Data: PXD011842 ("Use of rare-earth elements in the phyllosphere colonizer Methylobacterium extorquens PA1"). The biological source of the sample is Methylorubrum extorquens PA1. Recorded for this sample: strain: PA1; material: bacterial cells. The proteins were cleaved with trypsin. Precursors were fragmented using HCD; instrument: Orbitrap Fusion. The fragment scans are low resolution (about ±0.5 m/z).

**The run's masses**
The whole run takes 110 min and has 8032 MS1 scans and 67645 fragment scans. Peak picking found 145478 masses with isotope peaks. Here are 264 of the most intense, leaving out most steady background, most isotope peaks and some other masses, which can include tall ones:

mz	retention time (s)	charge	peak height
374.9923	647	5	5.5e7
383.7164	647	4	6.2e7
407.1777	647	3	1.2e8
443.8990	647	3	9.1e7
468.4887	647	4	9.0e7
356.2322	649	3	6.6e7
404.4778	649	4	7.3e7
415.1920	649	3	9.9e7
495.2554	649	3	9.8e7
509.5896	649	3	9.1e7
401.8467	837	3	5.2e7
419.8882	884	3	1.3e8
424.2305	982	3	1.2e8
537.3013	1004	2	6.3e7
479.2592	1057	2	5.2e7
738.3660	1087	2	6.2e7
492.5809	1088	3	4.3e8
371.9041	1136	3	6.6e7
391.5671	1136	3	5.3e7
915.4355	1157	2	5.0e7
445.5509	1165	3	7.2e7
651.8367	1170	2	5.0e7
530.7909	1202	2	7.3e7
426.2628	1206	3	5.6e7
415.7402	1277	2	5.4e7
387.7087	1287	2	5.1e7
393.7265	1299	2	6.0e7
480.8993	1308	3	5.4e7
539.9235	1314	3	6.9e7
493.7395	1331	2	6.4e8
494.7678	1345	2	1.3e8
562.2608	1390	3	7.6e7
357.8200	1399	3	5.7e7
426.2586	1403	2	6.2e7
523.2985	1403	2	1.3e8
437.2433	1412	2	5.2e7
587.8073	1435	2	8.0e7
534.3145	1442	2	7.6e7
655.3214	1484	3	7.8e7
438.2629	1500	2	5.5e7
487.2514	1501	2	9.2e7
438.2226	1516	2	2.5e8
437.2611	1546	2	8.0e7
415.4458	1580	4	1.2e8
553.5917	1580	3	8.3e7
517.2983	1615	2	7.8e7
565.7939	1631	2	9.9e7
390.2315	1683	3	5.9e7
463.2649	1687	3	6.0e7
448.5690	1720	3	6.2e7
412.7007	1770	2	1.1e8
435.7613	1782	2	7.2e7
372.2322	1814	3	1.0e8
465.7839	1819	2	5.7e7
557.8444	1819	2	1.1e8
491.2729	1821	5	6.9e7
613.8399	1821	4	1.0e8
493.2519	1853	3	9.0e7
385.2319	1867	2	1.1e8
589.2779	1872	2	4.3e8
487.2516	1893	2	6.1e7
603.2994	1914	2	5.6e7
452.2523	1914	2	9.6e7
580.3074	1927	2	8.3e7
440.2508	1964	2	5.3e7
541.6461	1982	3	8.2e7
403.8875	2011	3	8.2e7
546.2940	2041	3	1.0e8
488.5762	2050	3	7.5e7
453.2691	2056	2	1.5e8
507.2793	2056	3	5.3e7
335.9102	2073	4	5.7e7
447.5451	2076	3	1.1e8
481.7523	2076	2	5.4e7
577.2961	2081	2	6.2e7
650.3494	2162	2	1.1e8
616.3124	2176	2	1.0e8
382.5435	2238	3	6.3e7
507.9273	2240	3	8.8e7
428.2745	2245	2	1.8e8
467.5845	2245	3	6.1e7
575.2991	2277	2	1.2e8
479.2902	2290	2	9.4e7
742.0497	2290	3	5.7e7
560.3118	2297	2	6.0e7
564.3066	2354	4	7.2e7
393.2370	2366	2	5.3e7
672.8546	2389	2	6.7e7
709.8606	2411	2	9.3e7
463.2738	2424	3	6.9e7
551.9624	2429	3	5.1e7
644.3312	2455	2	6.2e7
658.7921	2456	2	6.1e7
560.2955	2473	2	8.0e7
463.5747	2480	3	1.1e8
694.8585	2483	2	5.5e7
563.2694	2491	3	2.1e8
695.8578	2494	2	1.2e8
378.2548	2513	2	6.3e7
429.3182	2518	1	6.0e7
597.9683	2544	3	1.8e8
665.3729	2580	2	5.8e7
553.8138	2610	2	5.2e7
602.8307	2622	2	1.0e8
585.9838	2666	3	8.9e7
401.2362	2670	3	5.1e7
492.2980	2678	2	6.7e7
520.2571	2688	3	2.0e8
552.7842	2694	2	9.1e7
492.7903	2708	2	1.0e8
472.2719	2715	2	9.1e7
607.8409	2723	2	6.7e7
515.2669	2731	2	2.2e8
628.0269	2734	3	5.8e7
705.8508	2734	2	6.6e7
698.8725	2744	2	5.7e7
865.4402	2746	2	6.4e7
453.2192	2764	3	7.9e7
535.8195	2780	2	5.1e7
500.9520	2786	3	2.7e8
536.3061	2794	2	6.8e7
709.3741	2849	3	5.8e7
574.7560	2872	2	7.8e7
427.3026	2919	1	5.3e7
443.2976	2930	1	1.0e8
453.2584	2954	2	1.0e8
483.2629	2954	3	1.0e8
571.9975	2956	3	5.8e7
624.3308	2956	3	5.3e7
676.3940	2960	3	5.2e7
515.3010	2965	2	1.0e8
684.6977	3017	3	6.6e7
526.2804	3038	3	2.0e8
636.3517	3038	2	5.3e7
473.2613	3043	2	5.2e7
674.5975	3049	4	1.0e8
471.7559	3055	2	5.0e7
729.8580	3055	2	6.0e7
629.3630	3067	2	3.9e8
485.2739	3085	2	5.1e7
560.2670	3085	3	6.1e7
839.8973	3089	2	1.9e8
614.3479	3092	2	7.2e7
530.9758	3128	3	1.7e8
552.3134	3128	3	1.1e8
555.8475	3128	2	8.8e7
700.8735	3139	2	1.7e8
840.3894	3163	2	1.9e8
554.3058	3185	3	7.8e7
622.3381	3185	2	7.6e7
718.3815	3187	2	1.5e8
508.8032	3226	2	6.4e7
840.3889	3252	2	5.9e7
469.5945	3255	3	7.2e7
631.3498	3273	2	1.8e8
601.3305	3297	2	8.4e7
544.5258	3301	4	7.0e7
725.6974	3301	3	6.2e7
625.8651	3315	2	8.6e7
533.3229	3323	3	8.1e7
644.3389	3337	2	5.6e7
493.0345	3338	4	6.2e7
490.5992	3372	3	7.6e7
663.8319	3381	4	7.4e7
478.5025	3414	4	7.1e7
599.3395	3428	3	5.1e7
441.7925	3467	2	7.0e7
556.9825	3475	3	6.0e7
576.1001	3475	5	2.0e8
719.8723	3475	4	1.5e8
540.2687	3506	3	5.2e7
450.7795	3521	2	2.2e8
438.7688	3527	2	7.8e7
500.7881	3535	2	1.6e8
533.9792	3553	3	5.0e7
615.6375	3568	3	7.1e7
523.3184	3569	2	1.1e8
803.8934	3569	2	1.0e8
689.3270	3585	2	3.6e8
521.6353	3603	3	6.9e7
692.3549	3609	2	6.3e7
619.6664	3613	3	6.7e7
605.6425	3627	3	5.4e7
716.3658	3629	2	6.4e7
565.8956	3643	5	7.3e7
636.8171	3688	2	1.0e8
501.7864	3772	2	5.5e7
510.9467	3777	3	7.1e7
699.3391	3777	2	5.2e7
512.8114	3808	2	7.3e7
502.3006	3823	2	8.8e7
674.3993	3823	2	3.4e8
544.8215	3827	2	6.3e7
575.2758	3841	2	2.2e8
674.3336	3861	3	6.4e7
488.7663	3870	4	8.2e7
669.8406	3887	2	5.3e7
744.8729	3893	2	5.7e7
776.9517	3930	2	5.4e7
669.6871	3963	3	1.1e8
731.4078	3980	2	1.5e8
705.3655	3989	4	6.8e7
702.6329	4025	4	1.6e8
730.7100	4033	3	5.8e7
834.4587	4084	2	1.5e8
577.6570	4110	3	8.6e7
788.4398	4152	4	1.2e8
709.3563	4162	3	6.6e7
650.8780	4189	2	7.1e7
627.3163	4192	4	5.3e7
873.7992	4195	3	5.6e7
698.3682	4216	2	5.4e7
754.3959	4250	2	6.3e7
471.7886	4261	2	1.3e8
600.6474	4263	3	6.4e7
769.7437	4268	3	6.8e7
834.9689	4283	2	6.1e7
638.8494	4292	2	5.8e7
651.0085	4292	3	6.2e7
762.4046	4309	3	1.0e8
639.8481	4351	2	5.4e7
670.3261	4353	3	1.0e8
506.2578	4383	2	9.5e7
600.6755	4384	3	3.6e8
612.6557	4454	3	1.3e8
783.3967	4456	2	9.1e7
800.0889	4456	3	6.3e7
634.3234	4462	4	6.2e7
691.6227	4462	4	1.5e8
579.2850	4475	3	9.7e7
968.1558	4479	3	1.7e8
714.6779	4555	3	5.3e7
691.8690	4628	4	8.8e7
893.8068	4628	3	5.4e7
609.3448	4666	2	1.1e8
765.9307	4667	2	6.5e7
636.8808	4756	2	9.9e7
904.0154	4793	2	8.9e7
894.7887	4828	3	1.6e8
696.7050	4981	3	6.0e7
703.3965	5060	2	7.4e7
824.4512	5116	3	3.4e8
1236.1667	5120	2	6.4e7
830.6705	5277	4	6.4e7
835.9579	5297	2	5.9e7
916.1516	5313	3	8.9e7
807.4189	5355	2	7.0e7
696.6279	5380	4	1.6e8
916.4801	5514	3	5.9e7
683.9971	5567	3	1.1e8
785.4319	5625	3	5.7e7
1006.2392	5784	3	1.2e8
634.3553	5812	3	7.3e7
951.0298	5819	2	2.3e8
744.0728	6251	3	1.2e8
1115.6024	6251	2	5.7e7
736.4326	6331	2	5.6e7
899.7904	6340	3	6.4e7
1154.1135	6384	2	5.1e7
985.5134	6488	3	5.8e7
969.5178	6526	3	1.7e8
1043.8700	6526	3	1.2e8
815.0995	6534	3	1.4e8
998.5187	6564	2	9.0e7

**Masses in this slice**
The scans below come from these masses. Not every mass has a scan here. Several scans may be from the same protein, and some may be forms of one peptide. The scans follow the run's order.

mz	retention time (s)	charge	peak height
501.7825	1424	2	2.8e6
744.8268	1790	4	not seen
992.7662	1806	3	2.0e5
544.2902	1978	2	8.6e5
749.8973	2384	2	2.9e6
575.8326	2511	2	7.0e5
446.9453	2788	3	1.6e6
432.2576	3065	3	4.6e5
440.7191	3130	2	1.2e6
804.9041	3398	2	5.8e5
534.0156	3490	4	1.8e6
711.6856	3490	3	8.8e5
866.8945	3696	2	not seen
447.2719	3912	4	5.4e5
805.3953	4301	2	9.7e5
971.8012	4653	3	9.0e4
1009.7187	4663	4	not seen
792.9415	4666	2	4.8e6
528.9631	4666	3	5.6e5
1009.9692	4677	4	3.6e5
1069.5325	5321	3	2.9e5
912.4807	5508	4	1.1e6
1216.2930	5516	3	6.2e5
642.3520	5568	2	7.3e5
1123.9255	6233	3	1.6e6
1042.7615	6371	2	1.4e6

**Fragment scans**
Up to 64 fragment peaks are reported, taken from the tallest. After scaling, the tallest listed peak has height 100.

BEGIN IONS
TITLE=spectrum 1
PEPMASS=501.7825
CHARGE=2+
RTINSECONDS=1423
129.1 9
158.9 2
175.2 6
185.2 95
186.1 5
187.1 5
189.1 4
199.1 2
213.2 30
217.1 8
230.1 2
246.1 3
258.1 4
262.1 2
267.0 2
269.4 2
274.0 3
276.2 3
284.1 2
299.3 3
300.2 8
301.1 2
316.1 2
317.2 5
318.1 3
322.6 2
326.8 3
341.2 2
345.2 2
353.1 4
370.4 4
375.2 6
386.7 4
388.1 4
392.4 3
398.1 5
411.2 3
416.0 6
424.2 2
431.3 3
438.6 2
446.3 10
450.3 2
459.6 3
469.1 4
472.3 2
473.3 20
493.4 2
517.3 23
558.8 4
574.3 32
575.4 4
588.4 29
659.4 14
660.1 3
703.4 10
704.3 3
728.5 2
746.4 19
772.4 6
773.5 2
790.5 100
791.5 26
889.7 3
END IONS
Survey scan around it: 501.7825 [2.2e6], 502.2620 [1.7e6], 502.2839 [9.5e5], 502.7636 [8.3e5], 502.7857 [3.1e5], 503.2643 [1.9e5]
ID: LVSETGVAAR
Confidence: 0.99
Also possible: none in contention
Fragment ions: y1 +R 175.2, y3 +AA 317.2, y5 +GV 473.3, y6 +T 574.3, y7 +E 703.4, y8 +S 790.5, b2 +LV 213.2, y8-H2O 772.4, b4-H2O 411.2, a2 185.2, y6 13C 575.4, y7 13C 704.3, y8 13C 791.5

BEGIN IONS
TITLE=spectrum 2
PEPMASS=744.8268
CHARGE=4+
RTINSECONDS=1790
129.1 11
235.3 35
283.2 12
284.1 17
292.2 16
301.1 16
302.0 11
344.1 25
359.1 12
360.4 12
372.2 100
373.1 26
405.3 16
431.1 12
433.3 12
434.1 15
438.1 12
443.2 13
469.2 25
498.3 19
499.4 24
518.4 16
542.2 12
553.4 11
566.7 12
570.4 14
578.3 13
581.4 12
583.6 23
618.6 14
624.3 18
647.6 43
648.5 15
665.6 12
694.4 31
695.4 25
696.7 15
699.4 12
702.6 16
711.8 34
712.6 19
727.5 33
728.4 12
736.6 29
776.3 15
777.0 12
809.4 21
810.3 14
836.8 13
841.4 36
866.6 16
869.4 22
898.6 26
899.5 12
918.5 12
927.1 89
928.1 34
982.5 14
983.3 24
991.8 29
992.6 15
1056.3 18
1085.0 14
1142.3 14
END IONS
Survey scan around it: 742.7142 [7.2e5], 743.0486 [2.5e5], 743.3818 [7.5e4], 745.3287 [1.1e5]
ID: RGSAPPQDGEEGDEEEGAEAEHEAPQVR
Confidence: 0.99
Also possible: none in contention
Fragment ions: y4 499.4, y5 +A 570.4, y6 +E 699.4, y12²⁺ 647.6, y13²⁺ +E 711.8, y14²⁺ +E 776.3, y16²⁺ +DE 898.6, y17²⁺ +G 927.1, y18²⁺ +E 991.8, y21²⁺ +DGE 1142.3, b3 +RGS 301.1, b4 +A 372.2, b5 +P 469.2, b5²⁺ 235.3, b7 +PQ 694.4, b8 +D 809.4, b8²⁺ 405.3, b10²⁺ +GE 498.3, a1 129.1, a4 344.1, b4 13C 373.1

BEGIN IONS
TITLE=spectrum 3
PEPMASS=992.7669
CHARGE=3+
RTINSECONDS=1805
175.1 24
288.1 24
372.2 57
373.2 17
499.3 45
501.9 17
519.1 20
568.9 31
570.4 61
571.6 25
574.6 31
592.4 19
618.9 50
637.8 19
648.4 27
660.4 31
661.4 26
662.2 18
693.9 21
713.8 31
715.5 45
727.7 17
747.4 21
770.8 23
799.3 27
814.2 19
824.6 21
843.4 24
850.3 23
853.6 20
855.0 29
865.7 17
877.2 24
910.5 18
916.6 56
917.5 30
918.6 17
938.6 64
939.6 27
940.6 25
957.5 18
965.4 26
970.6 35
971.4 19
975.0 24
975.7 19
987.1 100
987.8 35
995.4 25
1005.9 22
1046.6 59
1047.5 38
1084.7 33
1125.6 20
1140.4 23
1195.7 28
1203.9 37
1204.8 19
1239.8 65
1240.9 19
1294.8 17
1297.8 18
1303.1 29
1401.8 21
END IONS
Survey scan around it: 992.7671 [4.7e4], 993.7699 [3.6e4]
Same neutral mass as scan 2, in a different charge state and at about the same time. The peaks in common include that scan's b4, y4 and y5.
ID: RGSAPPQDGEEGDEEEGAEAEHEAPQVR
Confidence: 0.90
Also possible: none in contention
Fragment ions: y1 +R 175.1, y4 +PQV 499.3, y5 +A 570.4, y8 +EHE 965.4, y20²⁺ 1084.7, y24²⁺ 1303.1, b4 372.2, b10 995.4, b14²⁺ 713.8, b19²⁺ 970.6, b23²⁺ 1203.9, b24²⁺ +A 1239.8, b27²⁺ or y27-H2O²⁺ 1401.8, precursor-H2O³⁺ 987.1, b4 13C 373.2

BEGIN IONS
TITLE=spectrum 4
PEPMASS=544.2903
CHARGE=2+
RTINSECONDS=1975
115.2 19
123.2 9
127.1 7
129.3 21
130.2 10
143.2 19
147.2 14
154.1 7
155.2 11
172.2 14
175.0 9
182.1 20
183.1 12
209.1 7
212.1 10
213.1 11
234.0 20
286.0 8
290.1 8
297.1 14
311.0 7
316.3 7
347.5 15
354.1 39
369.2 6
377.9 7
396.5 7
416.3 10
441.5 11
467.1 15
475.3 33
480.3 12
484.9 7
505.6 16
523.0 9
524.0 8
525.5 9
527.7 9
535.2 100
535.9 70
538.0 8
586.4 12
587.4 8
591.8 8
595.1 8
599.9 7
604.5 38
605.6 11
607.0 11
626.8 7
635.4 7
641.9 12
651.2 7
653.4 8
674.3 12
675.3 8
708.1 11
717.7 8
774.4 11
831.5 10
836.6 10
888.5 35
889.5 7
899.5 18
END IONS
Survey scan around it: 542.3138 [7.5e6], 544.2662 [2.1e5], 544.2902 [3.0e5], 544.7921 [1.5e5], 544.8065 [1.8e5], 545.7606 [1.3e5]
ID: QAGGGLEGALSK
Confidence: 0.99
Also possible: none in contention
Fragment ions: y1 +K 147.2, y2 +S 234.0, y3 +L 347.5, y5 +GA 475.3, y6 +E 604.5, y8 +GL 774.4, y9 +G 831.5, y9²⁺ 416.3, y10 +G 888.5, y6-H2O 586.4, b2-H2O 182.1, b4-NH3 297.1, b5-NH3 354.1, b8-NH3 653.4, a2 172.2, precursor-H2O²⁺ 535.2, y6 13C 605.6, y10 13C 889.5

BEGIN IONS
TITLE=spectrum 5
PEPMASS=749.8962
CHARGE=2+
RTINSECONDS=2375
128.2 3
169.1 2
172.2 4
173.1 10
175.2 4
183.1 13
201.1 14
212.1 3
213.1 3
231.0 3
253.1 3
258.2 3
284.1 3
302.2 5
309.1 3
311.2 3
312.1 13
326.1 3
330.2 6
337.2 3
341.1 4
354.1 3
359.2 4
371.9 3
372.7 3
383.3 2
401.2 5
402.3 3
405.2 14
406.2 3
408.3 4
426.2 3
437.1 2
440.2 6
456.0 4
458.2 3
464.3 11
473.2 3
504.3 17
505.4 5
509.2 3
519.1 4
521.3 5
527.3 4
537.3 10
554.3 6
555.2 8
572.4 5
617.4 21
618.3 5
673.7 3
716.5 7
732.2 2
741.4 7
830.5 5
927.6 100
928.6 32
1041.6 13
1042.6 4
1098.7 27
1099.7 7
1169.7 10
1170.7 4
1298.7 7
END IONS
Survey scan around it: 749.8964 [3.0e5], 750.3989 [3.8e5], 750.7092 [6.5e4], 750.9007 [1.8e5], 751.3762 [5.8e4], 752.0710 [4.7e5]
ID: VTEAGNPNVIVTER
Confidence: 0.99
Also possible: none in contention
Fragment ions: y1 +R 175.2, y3 +TE 405.2, y4 +V 504.3, y5 +I 617.4, y6 +V 716.5, y7 +N 830.5, y8 +P 927.6, y8²⁺ 464.3, y9 +N 1041.6, y9²⁺ 521.3, y10 +G 1098.7, y11 +A 1169.7, y12 +E 1298.7, b2 +VT 201.1, b3 +E 330.2, b4 +A 401.2, b5 +G 458.2, b6 +N 572.4, b2-H2O 183.1, b3-H2O 312.1, b4-H2O 383.3, b5-H2O 440.2, b6-H2O 554.3, b6-NH3 555.2, a2 173.1, a3 302.2, y3 13C 406.2, y4 13C 505.4, y5 13C 618.3, y8 13C 928.6, y9 13C 1042.6, y10 13C 1099.7, y11 13C 1170.7

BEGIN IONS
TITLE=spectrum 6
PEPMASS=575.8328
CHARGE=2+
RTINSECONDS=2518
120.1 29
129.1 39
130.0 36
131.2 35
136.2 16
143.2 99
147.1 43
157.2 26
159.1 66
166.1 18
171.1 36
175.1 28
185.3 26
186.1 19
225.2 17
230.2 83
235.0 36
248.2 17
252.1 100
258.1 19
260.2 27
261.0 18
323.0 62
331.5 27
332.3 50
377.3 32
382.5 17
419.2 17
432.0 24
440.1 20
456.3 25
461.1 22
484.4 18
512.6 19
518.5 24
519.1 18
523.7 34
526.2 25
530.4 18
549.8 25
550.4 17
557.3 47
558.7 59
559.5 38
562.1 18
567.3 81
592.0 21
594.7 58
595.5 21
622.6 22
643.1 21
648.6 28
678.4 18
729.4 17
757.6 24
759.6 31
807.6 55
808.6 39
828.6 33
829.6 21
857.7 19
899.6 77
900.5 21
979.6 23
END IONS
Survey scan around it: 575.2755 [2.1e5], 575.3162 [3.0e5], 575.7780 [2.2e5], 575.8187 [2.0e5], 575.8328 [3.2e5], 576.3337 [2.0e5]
ID: NHALEIAAALK
Confidence: 0.99
Also possible: none in contention
Fragment ions: y1 +K 147.1, y2 +L 260.2, y8 828.6, y9 +A 899.6, b2 +NH 252.1, b3 +A 323.0, b6 +LEI 678.4, y1-H2O 129.1, y5-NH3 456.3, b2-NH3 235.0, b4-NH3 419.2, y8 13C 829.6, y9 13C 900.5

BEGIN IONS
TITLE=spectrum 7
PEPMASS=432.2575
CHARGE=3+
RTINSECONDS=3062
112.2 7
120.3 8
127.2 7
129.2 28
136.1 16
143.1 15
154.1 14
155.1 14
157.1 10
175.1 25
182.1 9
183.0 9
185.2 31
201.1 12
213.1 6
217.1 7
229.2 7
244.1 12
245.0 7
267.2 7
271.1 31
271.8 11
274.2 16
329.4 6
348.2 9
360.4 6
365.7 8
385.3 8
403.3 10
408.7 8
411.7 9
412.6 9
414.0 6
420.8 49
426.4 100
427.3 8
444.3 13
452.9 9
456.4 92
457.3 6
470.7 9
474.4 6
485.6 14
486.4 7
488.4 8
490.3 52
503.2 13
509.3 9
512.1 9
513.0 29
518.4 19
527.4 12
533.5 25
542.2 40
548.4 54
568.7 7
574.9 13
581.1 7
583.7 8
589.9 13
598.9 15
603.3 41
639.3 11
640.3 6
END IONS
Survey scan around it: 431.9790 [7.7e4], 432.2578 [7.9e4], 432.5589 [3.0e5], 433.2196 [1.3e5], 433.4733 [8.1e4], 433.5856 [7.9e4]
ID: QAALAALDRLPR
Confidence: 0.99
Also possible: none in contention
Fragment ions: y1 +R 175.1, y7²⁺ 420.8, y8²⁺ +A 456.4, y9²⁺ +L 513.0, y10²⁺ +A 548.4, b3 +QAA 271.1, y1-H2O 157.1, b2-H2O 182.1, y3 or y6²⁺ 385.3, b7 or y5-NH3 639.3, precursor-H2O³⁺ 426.4

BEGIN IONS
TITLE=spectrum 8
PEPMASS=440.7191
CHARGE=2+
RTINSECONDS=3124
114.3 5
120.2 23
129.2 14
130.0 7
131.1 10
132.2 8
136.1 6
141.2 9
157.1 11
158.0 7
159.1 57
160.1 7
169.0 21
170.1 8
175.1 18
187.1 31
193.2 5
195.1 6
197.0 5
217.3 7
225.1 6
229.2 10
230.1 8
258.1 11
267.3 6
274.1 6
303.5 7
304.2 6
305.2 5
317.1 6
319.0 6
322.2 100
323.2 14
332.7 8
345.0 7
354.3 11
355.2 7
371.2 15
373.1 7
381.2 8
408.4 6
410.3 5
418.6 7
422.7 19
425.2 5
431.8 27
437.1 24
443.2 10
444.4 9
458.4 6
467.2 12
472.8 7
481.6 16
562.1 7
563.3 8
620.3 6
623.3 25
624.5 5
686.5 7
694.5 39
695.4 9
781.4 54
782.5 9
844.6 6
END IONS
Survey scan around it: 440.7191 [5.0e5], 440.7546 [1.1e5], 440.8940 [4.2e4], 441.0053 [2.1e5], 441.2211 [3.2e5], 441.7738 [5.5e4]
ID: VSAWDFR
Confidence: 0.99
Also possible: none in contention
Fragment ions: y1 +R 175.1, y2 +F 322.2, y3 +D 437.1, y4 +W 623.3, y5 +A 694.5, y6 +S 781.4, b2 +VS 187.1, b3 +A 258.1, y1-H2O 157.1, y2-H2O 304.2, b2-H2O 169.0, precursor-H2O²⁺ 431.8, imm. F 120.2, y5 13C 695.4, y6 13C 782.5

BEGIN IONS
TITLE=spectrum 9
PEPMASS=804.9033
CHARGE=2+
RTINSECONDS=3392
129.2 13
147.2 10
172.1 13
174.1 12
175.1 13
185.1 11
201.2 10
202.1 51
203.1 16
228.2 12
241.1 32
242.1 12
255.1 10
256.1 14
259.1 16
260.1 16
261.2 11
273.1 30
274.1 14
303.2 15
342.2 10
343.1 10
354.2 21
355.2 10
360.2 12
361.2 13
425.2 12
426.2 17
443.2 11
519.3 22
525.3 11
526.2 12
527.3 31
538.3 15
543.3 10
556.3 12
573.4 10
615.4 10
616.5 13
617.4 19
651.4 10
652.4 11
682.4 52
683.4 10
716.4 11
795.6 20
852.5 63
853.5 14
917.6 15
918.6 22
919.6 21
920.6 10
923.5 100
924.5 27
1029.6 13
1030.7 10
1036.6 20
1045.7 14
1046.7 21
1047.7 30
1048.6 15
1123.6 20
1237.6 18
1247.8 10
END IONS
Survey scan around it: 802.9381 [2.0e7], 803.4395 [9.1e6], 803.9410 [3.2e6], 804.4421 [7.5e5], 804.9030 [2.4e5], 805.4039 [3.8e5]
ID: NGSLNSIAGIYSEQR
Confidence: 0.99
Also possible: none in contention
Fragment ions: y1 +R 175.1, y2 +Q 303.2, y4 +SE 519.3, y5 +Y 682.4, y7 +GI 852.5, y8 +A 923.5, y9 +I 1036.6, y10 +S 1123.6, y11 +N 1237.6, b2 +NG 172.1, b3 +S 259.1, b3-H2O 241.1, b4-H2O 354.2, b6-NH3 556.3, y5 13C 683.4, y7 13C 853.5, y8 13C 924.5

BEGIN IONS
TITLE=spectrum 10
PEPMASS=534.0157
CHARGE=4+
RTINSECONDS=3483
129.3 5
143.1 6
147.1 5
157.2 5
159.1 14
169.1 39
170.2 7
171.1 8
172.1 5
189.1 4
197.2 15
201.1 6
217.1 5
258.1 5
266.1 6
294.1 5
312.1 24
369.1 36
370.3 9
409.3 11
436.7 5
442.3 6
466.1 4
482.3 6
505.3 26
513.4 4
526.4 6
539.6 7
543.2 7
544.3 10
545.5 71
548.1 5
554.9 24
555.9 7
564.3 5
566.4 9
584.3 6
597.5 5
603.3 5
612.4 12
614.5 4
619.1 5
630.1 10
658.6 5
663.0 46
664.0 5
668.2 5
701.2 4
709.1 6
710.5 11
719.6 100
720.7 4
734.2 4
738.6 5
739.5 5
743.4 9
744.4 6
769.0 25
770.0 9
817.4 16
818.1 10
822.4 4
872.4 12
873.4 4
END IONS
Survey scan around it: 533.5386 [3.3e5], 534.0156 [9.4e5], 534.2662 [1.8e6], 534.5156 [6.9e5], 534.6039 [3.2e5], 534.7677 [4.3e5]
ID: ESLGLPVLTDVHEAEHC[+57.0215]AR
Confidence: 0.99
Also possible: none in contention
Fragment ions: y4 543.2, y6 +AE 743.4, y7 +E 872.4, y8²⁺ +H 505.3, y9²⁺ +V 554.9, y10²⁺ +D 612.4, y11²⁺ +T 663.0, y12²⁺ +L 719.6, y13²⁺ +V 769.0, y14²⁺ +P 817.4, y14³⁺ 545.5, b2 +ES 217.1, b6 597.5, b17³⁺ 630.1, y1-H2O 157.2, y12-H2O²⁺ 710.5, b5-H2O 482.3, a2 189.1, y7 13C 873.4

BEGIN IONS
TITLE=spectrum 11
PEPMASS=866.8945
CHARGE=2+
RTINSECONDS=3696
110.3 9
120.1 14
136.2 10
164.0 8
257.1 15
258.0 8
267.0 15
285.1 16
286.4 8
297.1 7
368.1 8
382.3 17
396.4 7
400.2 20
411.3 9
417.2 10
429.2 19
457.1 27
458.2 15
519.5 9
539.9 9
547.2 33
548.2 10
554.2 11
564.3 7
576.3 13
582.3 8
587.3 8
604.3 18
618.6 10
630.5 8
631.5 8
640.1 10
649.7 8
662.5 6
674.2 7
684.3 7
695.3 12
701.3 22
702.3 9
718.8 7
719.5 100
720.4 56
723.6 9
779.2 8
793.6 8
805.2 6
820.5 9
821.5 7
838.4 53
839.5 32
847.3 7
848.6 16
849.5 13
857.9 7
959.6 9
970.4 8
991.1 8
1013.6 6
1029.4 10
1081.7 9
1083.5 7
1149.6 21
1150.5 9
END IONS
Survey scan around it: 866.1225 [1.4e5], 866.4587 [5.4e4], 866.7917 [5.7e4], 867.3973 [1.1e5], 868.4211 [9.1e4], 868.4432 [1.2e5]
ID: FFTTSPEGFTGADEAR
Confidence: 0.90
Also possible: none in contention
Fragment ions: y6 618.6, y7 +T 719.5, y11 1149.6, b3 +FFT 396.4, y8-H2O 848.6, a3 368.1, y7 13C 720.4, y11 13C 1150.5

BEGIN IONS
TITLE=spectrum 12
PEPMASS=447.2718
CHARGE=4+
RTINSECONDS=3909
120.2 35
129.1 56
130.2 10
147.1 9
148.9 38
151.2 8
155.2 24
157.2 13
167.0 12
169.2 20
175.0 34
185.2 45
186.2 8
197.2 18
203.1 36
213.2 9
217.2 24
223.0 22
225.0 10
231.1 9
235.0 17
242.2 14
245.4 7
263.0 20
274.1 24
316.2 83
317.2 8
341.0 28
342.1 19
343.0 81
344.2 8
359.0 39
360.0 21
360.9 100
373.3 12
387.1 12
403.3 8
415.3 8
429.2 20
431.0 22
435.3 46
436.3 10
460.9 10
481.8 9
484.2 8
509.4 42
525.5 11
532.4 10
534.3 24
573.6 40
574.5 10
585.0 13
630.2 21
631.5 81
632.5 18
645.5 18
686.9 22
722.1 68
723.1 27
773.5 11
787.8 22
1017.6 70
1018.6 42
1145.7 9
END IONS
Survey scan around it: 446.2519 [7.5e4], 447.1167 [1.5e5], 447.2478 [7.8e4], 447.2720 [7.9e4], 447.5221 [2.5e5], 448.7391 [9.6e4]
ID: IVMAIIKPFKLEEVR
Confidence: 0.99
Also possible: none in contention
Fragment ions: y1 +R 175.0, y2 +V 274.1, y3 +E 403.3, y5 +LE 645.5, y6 +K 773.5, y7²⁺ +F 460.9, y8 +P 1017.6, y8²⁺ 509.4, y9 +K 1145.7, y9²⁺ 573.6, y10²⁺ +I 630.2, y11²⁺ +I 686.9, y12²⁺ +A 722.1, y12³⁺ 481.8, y13²⁺ +M 787.8, y13³⁺ 525.5, b2 +IV 213.2, b4 +MA 415.3, a2 185.2, a3 316.2, y6²⁺ or a4 387.1, imm. F 120.2, y8 13C 1018.6

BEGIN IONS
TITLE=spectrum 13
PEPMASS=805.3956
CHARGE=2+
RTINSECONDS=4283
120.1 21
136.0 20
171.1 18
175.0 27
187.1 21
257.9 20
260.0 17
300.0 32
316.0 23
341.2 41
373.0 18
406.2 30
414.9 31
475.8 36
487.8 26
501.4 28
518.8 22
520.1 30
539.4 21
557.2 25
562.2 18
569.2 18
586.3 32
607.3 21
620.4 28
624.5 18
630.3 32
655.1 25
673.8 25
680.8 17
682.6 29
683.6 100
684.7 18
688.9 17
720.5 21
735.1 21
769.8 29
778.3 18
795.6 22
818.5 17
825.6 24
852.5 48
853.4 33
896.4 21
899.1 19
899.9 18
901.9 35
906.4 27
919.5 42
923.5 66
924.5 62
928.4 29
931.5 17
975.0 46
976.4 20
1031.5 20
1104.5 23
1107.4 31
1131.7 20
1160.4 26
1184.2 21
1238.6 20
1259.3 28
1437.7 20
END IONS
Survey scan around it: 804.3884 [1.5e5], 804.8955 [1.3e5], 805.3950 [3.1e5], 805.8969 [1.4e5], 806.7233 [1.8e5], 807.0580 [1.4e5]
Compared with scan 9, this peptide measures about 0.98 Da heavier. The peaks in common include that scan's y1, y5, y7 and y8.
ID: N[+0.9840]GSLNSIAGIYSEQR
Confidence: 0.95
Also possible: none in contention
Fragment ions: y1 +R 175.0, y5 682.6, y6 +I 795.6, y7 +G 852.5, y8 +A 923.5, y9²⁺ +I 518.8, y10²⁺ +S 562.2, y13 +SLN 1437.7, b3 +N[+0.9840]GS 260.0, b4 +L 373.0, b10 928.4, y8-NH3 906.4, b6-NH3 557.2, b12-H2O 1160.4, imm. Y 136.0, y7 13C 853.4

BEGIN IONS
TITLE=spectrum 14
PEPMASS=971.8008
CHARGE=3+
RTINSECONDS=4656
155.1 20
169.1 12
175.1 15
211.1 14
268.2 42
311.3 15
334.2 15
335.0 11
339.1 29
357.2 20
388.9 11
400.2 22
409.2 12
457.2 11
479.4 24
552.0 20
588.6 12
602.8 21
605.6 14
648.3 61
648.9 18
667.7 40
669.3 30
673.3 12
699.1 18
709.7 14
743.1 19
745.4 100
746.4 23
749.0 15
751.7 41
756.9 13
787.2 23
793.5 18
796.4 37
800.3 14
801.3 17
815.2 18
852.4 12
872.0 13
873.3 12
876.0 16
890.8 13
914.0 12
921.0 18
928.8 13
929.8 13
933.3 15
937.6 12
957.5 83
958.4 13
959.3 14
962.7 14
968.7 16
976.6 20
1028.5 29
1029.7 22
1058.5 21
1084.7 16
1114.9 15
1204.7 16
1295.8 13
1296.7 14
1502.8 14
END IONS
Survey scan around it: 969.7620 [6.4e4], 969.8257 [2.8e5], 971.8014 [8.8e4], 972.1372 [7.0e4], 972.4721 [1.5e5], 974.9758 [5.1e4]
ID: YGEFGHIATVEEVSVPGLAPDPGSEAER
Confidence: 0.90
Also possible: none in contention
Fragment ions: y1 +R 175.1, y6 648.3, y7 +P 745.4, y9 +PD 957.5, y10 +A 1028.5, y13 +PGL 1295.8, b9 976.6, b11 +VE 1204.7, b11²⁺ 602.8, b12²⁺ +E 667.7, y3-H2O 357.2, b6-H2O 673.3, b14-H2O²⁺ 751.7, b26-H2O²⁺ 1296.7, y7 13C 746.4, y9 13C 958.4, y10 13C 1029.7

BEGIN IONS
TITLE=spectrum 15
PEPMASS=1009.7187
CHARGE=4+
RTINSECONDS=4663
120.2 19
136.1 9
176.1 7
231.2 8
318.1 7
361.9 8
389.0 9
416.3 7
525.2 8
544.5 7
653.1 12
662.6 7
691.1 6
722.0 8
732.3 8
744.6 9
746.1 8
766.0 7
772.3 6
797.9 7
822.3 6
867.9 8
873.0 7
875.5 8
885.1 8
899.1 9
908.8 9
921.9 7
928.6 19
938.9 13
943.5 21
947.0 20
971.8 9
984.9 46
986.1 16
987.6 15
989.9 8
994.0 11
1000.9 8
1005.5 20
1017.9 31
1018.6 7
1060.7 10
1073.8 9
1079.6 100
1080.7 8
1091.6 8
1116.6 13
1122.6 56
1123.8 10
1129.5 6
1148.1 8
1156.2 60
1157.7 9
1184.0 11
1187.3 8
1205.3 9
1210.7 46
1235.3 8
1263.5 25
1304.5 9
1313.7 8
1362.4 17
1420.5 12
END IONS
ID: FTSAYTEGQVIDVC[+57.0215]VAHGEGNYFADSETIGRLEGEGR[+0.9840]
Confidence: 0.40
Also possible: FTSAYTEGQVIDVC[+57.0215]VAHGEGN[+0.9840]YFADSETIGRLEGEGR 0.25
Fragment ions, assuming the first: y1 +R[+0.9840] 176.1, y3 +EG 361.9, y9 987.6, y12 +SET 1304.5, y14²⁺ +AD 746.1, y20²⁺ 1079.6, y21²⁺ +H 1148.1, y21³⁺ 766.0, y22²⁺ +A 1184.0, y25³⁺ +VC[+57.0215]V 908.8, y26²⁺ +D 1420.5, y27³⁺ +I 984.9, y28³⁺ +V 1017.9, y29³⁺ +Q 1060.7, y31³⁺ +EG 1122.6, y32³⁺ +T 1156.2, y33³⁺ +Y 1210.7, y35³⁺ +SA 1263.5, b2-H2O 231.2, b3-H2O 318.1, a7 772.3, y12²⁺ or b6-H2O 653.1, precursor-H2O⁴⁺ 1005.5, imm. F 120.2, imm. Y 136.1

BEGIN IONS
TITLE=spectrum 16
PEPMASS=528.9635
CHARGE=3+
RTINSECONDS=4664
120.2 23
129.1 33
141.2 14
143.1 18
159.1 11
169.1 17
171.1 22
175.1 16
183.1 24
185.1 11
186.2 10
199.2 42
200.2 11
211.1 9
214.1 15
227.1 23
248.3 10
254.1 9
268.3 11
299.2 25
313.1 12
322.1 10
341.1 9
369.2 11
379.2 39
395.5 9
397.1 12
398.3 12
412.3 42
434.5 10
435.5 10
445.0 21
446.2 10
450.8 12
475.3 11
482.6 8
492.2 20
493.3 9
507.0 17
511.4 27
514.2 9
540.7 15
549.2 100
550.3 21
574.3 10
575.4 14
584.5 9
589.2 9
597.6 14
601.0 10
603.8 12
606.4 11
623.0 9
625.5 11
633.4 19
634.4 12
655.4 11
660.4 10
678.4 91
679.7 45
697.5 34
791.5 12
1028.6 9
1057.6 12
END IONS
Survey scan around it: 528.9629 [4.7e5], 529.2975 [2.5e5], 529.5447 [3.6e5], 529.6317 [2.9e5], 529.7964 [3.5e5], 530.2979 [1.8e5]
ID: VAQIVEGPIEGLGFR
Confidence: 0.99
Also possible: none in contention
Fragment ions: y1 +R 175.1, y2 +F 322.1, y3 +G 379.2, y5 +GL 549.2, y6 +E 678.4, y7 +I 791.5, y8²⁺ +P 445.0, b2 +VA 171.1, b3 +Q 299.2, b4 +I 412.3, b5 +V 511.4, b12²⁺ 603.8, y4-NH3 475.3, y10-NH3 1057.6, a2 143.1, imm. F 120.2, y5 13C 550.3

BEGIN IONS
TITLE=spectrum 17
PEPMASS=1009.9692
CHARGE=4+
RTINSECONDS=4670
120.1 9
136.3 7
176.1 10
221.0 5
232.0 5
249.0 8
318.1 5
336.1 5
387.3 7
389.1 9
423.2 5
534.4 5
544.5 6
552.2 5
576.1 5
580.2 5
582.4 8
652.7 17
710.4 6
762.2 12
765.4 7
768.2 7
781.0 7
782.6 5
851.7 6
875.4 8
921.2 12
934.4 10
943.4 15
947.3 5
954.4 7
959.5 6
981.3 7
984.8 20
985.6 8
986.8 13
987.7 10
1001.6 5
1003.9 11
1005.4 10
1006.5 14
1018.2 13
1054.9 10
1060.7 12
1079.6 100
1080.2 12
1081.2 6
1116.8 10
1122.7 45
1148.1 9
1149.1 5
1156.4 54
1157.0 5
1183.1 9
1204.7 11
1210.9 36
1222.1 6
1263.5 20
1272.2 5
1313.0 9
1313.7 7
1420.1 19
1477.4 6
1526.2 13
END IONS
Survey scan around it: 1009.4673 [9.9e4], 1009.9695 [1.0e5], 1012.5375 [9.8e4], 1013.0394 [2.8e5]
ID: FTSAYTEGQVIDVC[+57.0215]VAHGEGN[+0.9840]YFADSETIGRLEGEGR picked at isotope +1
Confidence: 0.45
Also possible: FTSAYTEGQVIDVC[+57.0215]VAHGEGNYFADSETIGRLEGEGR picked at isotope +2 0.40
Fragment ions, assuming the first: y2 +GR 232.0, y10²⁺ 544.5, y20²⁺ 1079.6, y21²⁺ +H 1148.1, y24²⁺ +C[+57.0215]VA 1313.0, y26²⁺ +DV 1420.1, y26³⁺ 947.3, y27³⁺ +I 984.8, y28³⁺ +V 1018.2, y29³⁺ +Q 1060.7, y31³⁺ +EG 1122.7, y32³⁺ +T 1156.4, y33³⁺ +Y 1210.9, b2 +FT 249.0, b3 +S 336.1, y33-H2O³⁺ 1204.7, b3-H2O 318.1, b4-H2O 389.1, b5-H2O 552.2, b18-H2O²⁺ 959.5, a2 221.0, y18²⁺ or y9 986.8, precursor-H2O⁴⁺ 1005.4, imm. F 120.1

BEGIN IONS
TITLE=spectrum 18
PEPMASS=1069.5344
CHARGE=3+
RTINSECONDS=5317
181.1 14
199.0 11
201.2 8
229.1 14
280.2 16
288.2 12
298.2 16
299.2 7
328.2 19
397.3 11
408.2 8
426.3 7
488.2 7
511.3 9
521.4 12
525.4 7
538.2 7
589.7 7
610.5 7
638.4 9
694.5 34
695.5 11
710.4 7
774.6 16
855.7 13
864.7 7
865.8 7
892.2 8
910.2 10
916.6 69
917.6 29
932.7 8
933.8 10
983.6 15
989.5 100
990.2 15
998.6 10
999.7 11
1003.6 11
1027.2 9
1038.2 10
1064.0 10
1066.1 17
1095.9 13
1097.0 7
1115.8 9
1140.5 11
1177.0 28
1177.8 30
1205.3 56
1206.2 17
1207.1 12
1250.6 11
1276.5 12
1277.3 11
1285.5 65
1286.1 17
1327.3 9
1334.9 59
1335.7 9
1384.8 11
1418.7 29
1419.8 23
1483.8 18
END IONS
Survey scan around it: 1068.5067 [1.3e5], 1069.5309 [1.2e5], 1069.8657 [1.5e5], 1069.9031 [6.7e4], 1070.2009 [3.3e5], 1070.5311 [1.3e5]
ID: AGIPTVVC[+57.0215]GPGSIDQAHQPDEFITLDELAR
Confidence: 0.90
Also possible: none in contention
Fragment ions: y4 488.2, y12 1418.7, y17²⁺ 999.7, y21²⁺ 1177.0, y22²⁺ +G 1205.3, y23²⁺ +C[+57.0215] 1285.5, y24²⁺ +V 1334.9, y27³⁺ +PTV 989.5, y28³⁺ +I 1027.2, b7 638.4, y2-NH3 229.1, b6-H2O 521.4, a6 511.3, a7 610.5, y12 13C 1419.8

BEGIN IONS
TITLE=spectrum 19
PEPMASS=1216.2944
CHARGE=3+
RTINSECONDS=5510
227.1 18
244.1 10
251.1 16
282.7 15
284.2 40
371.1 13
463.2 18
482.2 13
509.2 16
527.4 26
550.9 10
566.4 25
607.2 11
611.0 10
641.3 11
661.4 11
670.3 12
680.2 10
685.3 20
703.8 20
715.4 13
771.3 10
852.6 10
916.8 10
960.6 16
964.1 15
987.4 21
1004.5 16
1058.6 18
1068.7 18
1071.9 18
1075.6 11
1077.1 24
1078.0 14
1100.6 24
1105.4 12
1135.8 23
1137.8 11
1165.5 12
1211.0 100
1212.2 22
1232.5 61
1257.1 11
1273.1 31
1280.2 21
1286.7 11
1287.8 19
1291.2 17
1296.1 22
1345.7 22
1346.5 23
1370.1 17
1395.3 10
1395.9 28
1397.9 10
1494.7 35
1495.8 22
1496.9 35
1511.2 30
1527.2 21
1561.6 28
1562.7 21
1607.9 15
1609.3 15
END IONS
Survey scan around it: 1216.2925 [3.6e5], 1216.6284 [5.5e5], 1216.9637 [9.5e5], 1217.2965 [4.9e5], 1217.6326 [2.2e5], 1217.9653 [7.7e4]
ID: PETAQTSGSVVQTGGVAFANHLPLALIAGPC[+57.0215]QLEGR
Confidence: 0.90
Also possible: none in contention
Fragment ions: y9 987.4, y10 +I 1100.6, y10²⁺ 550.9, y13 +LAL 1397.9, y14 +P 1494.7, y15 +L 1607.9, y25²⁺ 1296.1, y26²⁺ +V 1345.7, b2 +PE 227.1, b5 +TAQ 527.4, b7 +TS 715.4, b13 1286.7, b22²⁺ 1077.1, b5-H2O 509.2, y14 13C 1495.8

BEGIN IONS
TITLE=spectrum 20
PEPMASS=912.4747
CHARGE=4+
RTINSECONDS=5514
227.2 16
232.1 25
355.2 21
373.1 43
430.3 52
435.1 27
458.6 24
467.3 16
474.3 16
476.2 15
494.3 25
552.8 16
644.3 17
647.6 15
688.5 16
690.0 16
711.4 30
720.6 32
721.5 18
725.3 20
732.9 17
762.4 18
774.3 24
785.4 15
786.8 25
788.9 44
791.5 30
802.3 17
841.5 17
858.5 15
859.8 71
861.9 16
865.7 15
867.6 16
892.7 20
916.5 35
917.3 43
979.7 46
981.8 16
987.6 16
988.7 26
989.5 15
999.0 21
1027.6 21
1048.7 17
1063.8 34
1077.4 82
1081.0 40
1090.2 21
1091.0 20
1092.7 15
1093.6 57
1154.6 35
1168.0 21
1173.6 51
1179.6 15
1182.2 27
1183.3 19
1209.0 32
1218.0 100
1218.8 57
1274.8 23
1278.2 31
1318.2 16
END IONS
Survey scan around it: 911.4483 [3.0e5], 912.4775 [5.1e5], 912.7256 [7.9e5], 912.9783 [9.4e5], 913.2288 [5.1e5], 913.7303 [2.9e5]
ID: PETAQTSGSVVQTGGVAFANHLPLALIAGPC[+57.0215]QLEGR
Confidence: 0.90
Also possible: none in contention
Fragment ions: y4 474.3, y8 916.5, y9 +A 987.6, b22²⁺ 1077.4, b25²⁺ +PLA 1218.0, b24-H2O²⁺ 1173.6, b25-H2O²⁺ 1209.0

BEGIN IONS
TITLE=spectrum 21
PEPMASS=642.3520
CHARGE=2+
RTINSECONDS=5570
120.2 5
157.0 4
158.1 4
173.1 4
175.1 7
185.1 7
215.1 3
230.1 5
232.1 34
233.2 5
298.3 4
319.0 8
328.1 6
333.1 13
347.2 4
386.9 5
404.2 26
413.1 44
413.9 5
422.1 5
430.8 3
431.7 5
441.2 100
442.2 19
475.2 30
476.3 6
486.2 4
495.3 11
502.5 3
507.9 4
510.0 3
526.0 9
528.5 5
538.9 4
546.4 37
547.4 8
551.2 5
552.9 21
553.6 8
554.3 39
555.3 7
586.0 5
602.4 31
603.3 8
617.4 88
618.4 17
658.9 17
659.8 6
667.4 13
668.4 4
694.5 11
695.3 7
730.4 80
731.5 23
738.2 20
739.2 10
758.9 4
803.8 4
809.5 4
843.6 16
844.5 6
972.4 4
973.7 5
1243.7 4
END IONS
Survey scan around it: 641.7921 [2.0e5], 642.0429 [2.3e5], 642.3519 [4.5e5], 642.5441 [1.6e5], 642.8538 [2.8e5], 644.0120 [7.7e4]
ID: [-17.0265]-QTDLLLAAAATGR
Confidence: 0.99
Also possible: none in contention
Fragment ions: y1 +R 175.1, y2 +G 232.1, y3 +T 333.1, y4 +A 404.2, y5 +A 475.2, y6 +A 546.4, y7 +A 617.4, y8 +L 730.4, y9 +L 843.6, b3 +[-17.0265]-QTD 328.1, b4 +L 441.2, b5 +L 554.3, b6 +L 667.4, b8 +AA 809.5, y1-NH3 158.1, y2-NH3 215.1, a2 185.1, b4 13C 442.2, y5 13C 476.3, y6 13C 547.4, b5 13C 555.3, y7 13C 618.4, b6 13C 668.4, y8 13C 731.5, y9 13C 844.5

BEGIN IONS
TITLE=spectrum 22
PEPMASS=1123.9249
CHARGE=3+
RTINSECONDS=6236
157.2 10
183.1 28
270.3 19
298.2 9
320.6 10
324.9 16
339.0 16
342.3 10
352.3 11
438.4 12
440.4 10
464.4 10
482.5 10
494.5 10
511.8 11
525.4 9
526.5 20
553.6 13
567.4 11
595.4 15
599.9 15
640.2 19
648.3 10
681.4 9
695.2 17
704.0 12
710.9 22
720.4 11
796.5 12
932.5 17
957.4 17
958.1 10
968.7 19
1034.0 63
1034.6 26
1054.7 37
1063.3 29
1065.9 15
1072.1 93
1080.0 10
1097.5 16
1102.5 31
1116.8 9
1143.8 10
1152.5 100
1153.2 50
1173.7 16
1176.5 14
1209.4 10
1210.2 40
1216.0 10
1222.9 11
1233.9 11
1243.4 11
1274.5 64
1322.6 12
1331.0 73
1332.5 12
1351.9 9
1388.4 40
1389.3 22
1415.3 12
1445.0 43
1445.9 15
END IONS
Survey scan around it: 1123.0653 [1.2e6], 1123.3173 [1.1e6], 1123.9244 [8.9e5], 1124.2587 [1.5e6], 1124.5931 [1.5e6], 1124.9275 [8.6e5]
ID: AISPILDLEDPVGDAYYLEVSSPGIDRPLVR
Confidence: 0.90
Also possible: none in contention
Fragment ions: y9²⁺ 511.8, y12²⁺ +VSS 648.3, y16²⁺ 932.5, y21²⁺ 1152.5, y23²⁺ +ED 1274.5, y24²⁺ +L 1331.0, y25²⁺ +D 1388.4, y26²⁺ +L 1445.0, y28³⁺ +PI 1034.0, b5 482.5, b6 +L 595.4, a6 567.4, a2 or y1-H2O 157.2

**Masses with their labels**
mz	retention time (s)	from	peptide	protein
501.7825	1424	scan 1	LVSETGVAAR	rimP
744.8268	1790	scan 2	RGSAPPQDGEEGDEEEGAEAEHEAPQVR	rimP
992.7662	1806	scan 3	RGSAPPQDGEEGDEEEGAEAEHEAPQVR	rimP
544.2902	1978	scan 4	QAGGGLEGALSK	AprI/Inh family metalloprotease inhibitor (A0AAX3WCT0)
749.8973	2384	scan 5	VTEAGNPNVIVTER	kdsA
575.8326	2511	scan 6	NHALEIAAALK	kdsA
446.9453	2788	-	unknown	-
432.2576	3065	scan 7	QAALAALDRLPR	Putative phosphotransferase (A0A2N9AU37)
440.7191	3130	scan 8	VSAWDFR	AprI/Inh family metalloprotease inhibitor (A0AAX3WCT0)
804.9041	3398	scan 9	NGSLNSIAGIYSEQR	purQ
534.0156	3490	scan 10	ESLGLPVLTDVHEAEHC[+57.0215]AR	kdsA
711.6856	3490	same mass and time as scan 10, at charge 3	ESLGLPVLTDVHEAEHC[+57.0215]AR	kdsA
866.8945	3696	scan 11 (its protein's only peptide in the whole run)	FFTTSPEGFTGADEAR	hisN (rests on one peptide)
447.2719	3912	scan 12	IVMAIIKPFKLEEVR	glnK
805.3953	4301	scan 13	N[+0.9840]GSLNSIAGIYSEQR	purQ
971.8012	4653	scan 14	YGEFGHIATVEEVSVPGLAPDPGSEAER	a variant or close relative of Acetylornithine deacetylase (ArgE) (B7L059)
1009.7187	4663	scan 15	FTSAYTEGQVIDVC[+57.0215]VAHGEGNYFADSETIGRLEGEGR[+0.9840] (only a guess)	purQ, if the peptide is right
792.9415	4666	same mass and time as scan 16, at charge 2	VAQIVEGPIEGLGFR	rimP
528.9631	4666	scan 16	VAQIVEGPIEGLGFR	rimP
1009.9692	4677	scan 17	FTSAYTEGQVIDVC[+57.0215]VAHGEGN[+0.9840]YFADSETIGRLEGEGR picked at isotope +1 (uncertain)	purQ
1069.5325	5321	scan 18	AGIPTVVC[+57.0215]GPGSIDQAHQPDEFITLDELAR	Acetylornithine deacetylase (ArgE) (B7L059)
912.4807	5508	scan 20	PETAQTSGSVVQTGGVAFANHLPLALIAGPC[+57.0215]QLEGR	kdsA
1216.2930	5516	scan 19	PETAQTSGSVVQTGGVAFANHLPLALIAGPC[+57.0215]QLEGR	kdsA
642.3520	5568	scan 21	[-17.0265]-QTDLLLAAAATGR	kdsA
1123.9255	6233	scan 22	AISPILDLEDPVGDAYYLEVSSPGIDRPLVR	rimP
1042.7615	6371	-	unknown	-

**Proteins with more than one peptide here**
- Scans 1, 2, 3, 16 and 22: 4 peptides of Ribosome maturation factor RimP (rimP, A9W685, Methylorubrum extorquens). These scans cover residues 9-33, 69-99 and 179-206 of its 251 residues.
- Scans 4 and 8: 2 peptides of AprI/Inh family metalloprotease inhibitor (KEC54_20330, A0AAX3WCT0, Methylorubrum extorquens). These scans cover residues 142-148 and 167-178 of its 187 residues.
- Scans 5, 6, 10, 19, 20 and 21: 5 peptides of 2-dehydro-3-deoxyphosphooctonate aldolase (kdsA, A0A2N9AR32, Methylorubrum extorquens). These scans cover residues 2-48, 92-110, 127-139 and 161-174 of its 312 residues.
- Scans 9, 13 and 17: 2 peptides of Phosphoribosylformylglycinamidine synthase subunit PurQ (purQ, A0A1S1P3A1, Methylorubrum extorquens). These scans cover residues 126-162 and 181-195 of its 226 residues. Scan 15 may belong here too.
- Scans 14 and 18: 2 peptides of Acetylornithine deacetylase (ArgE) (Mchl_0401, B7L059, Methylorubrum extorquens) or of its close relatives.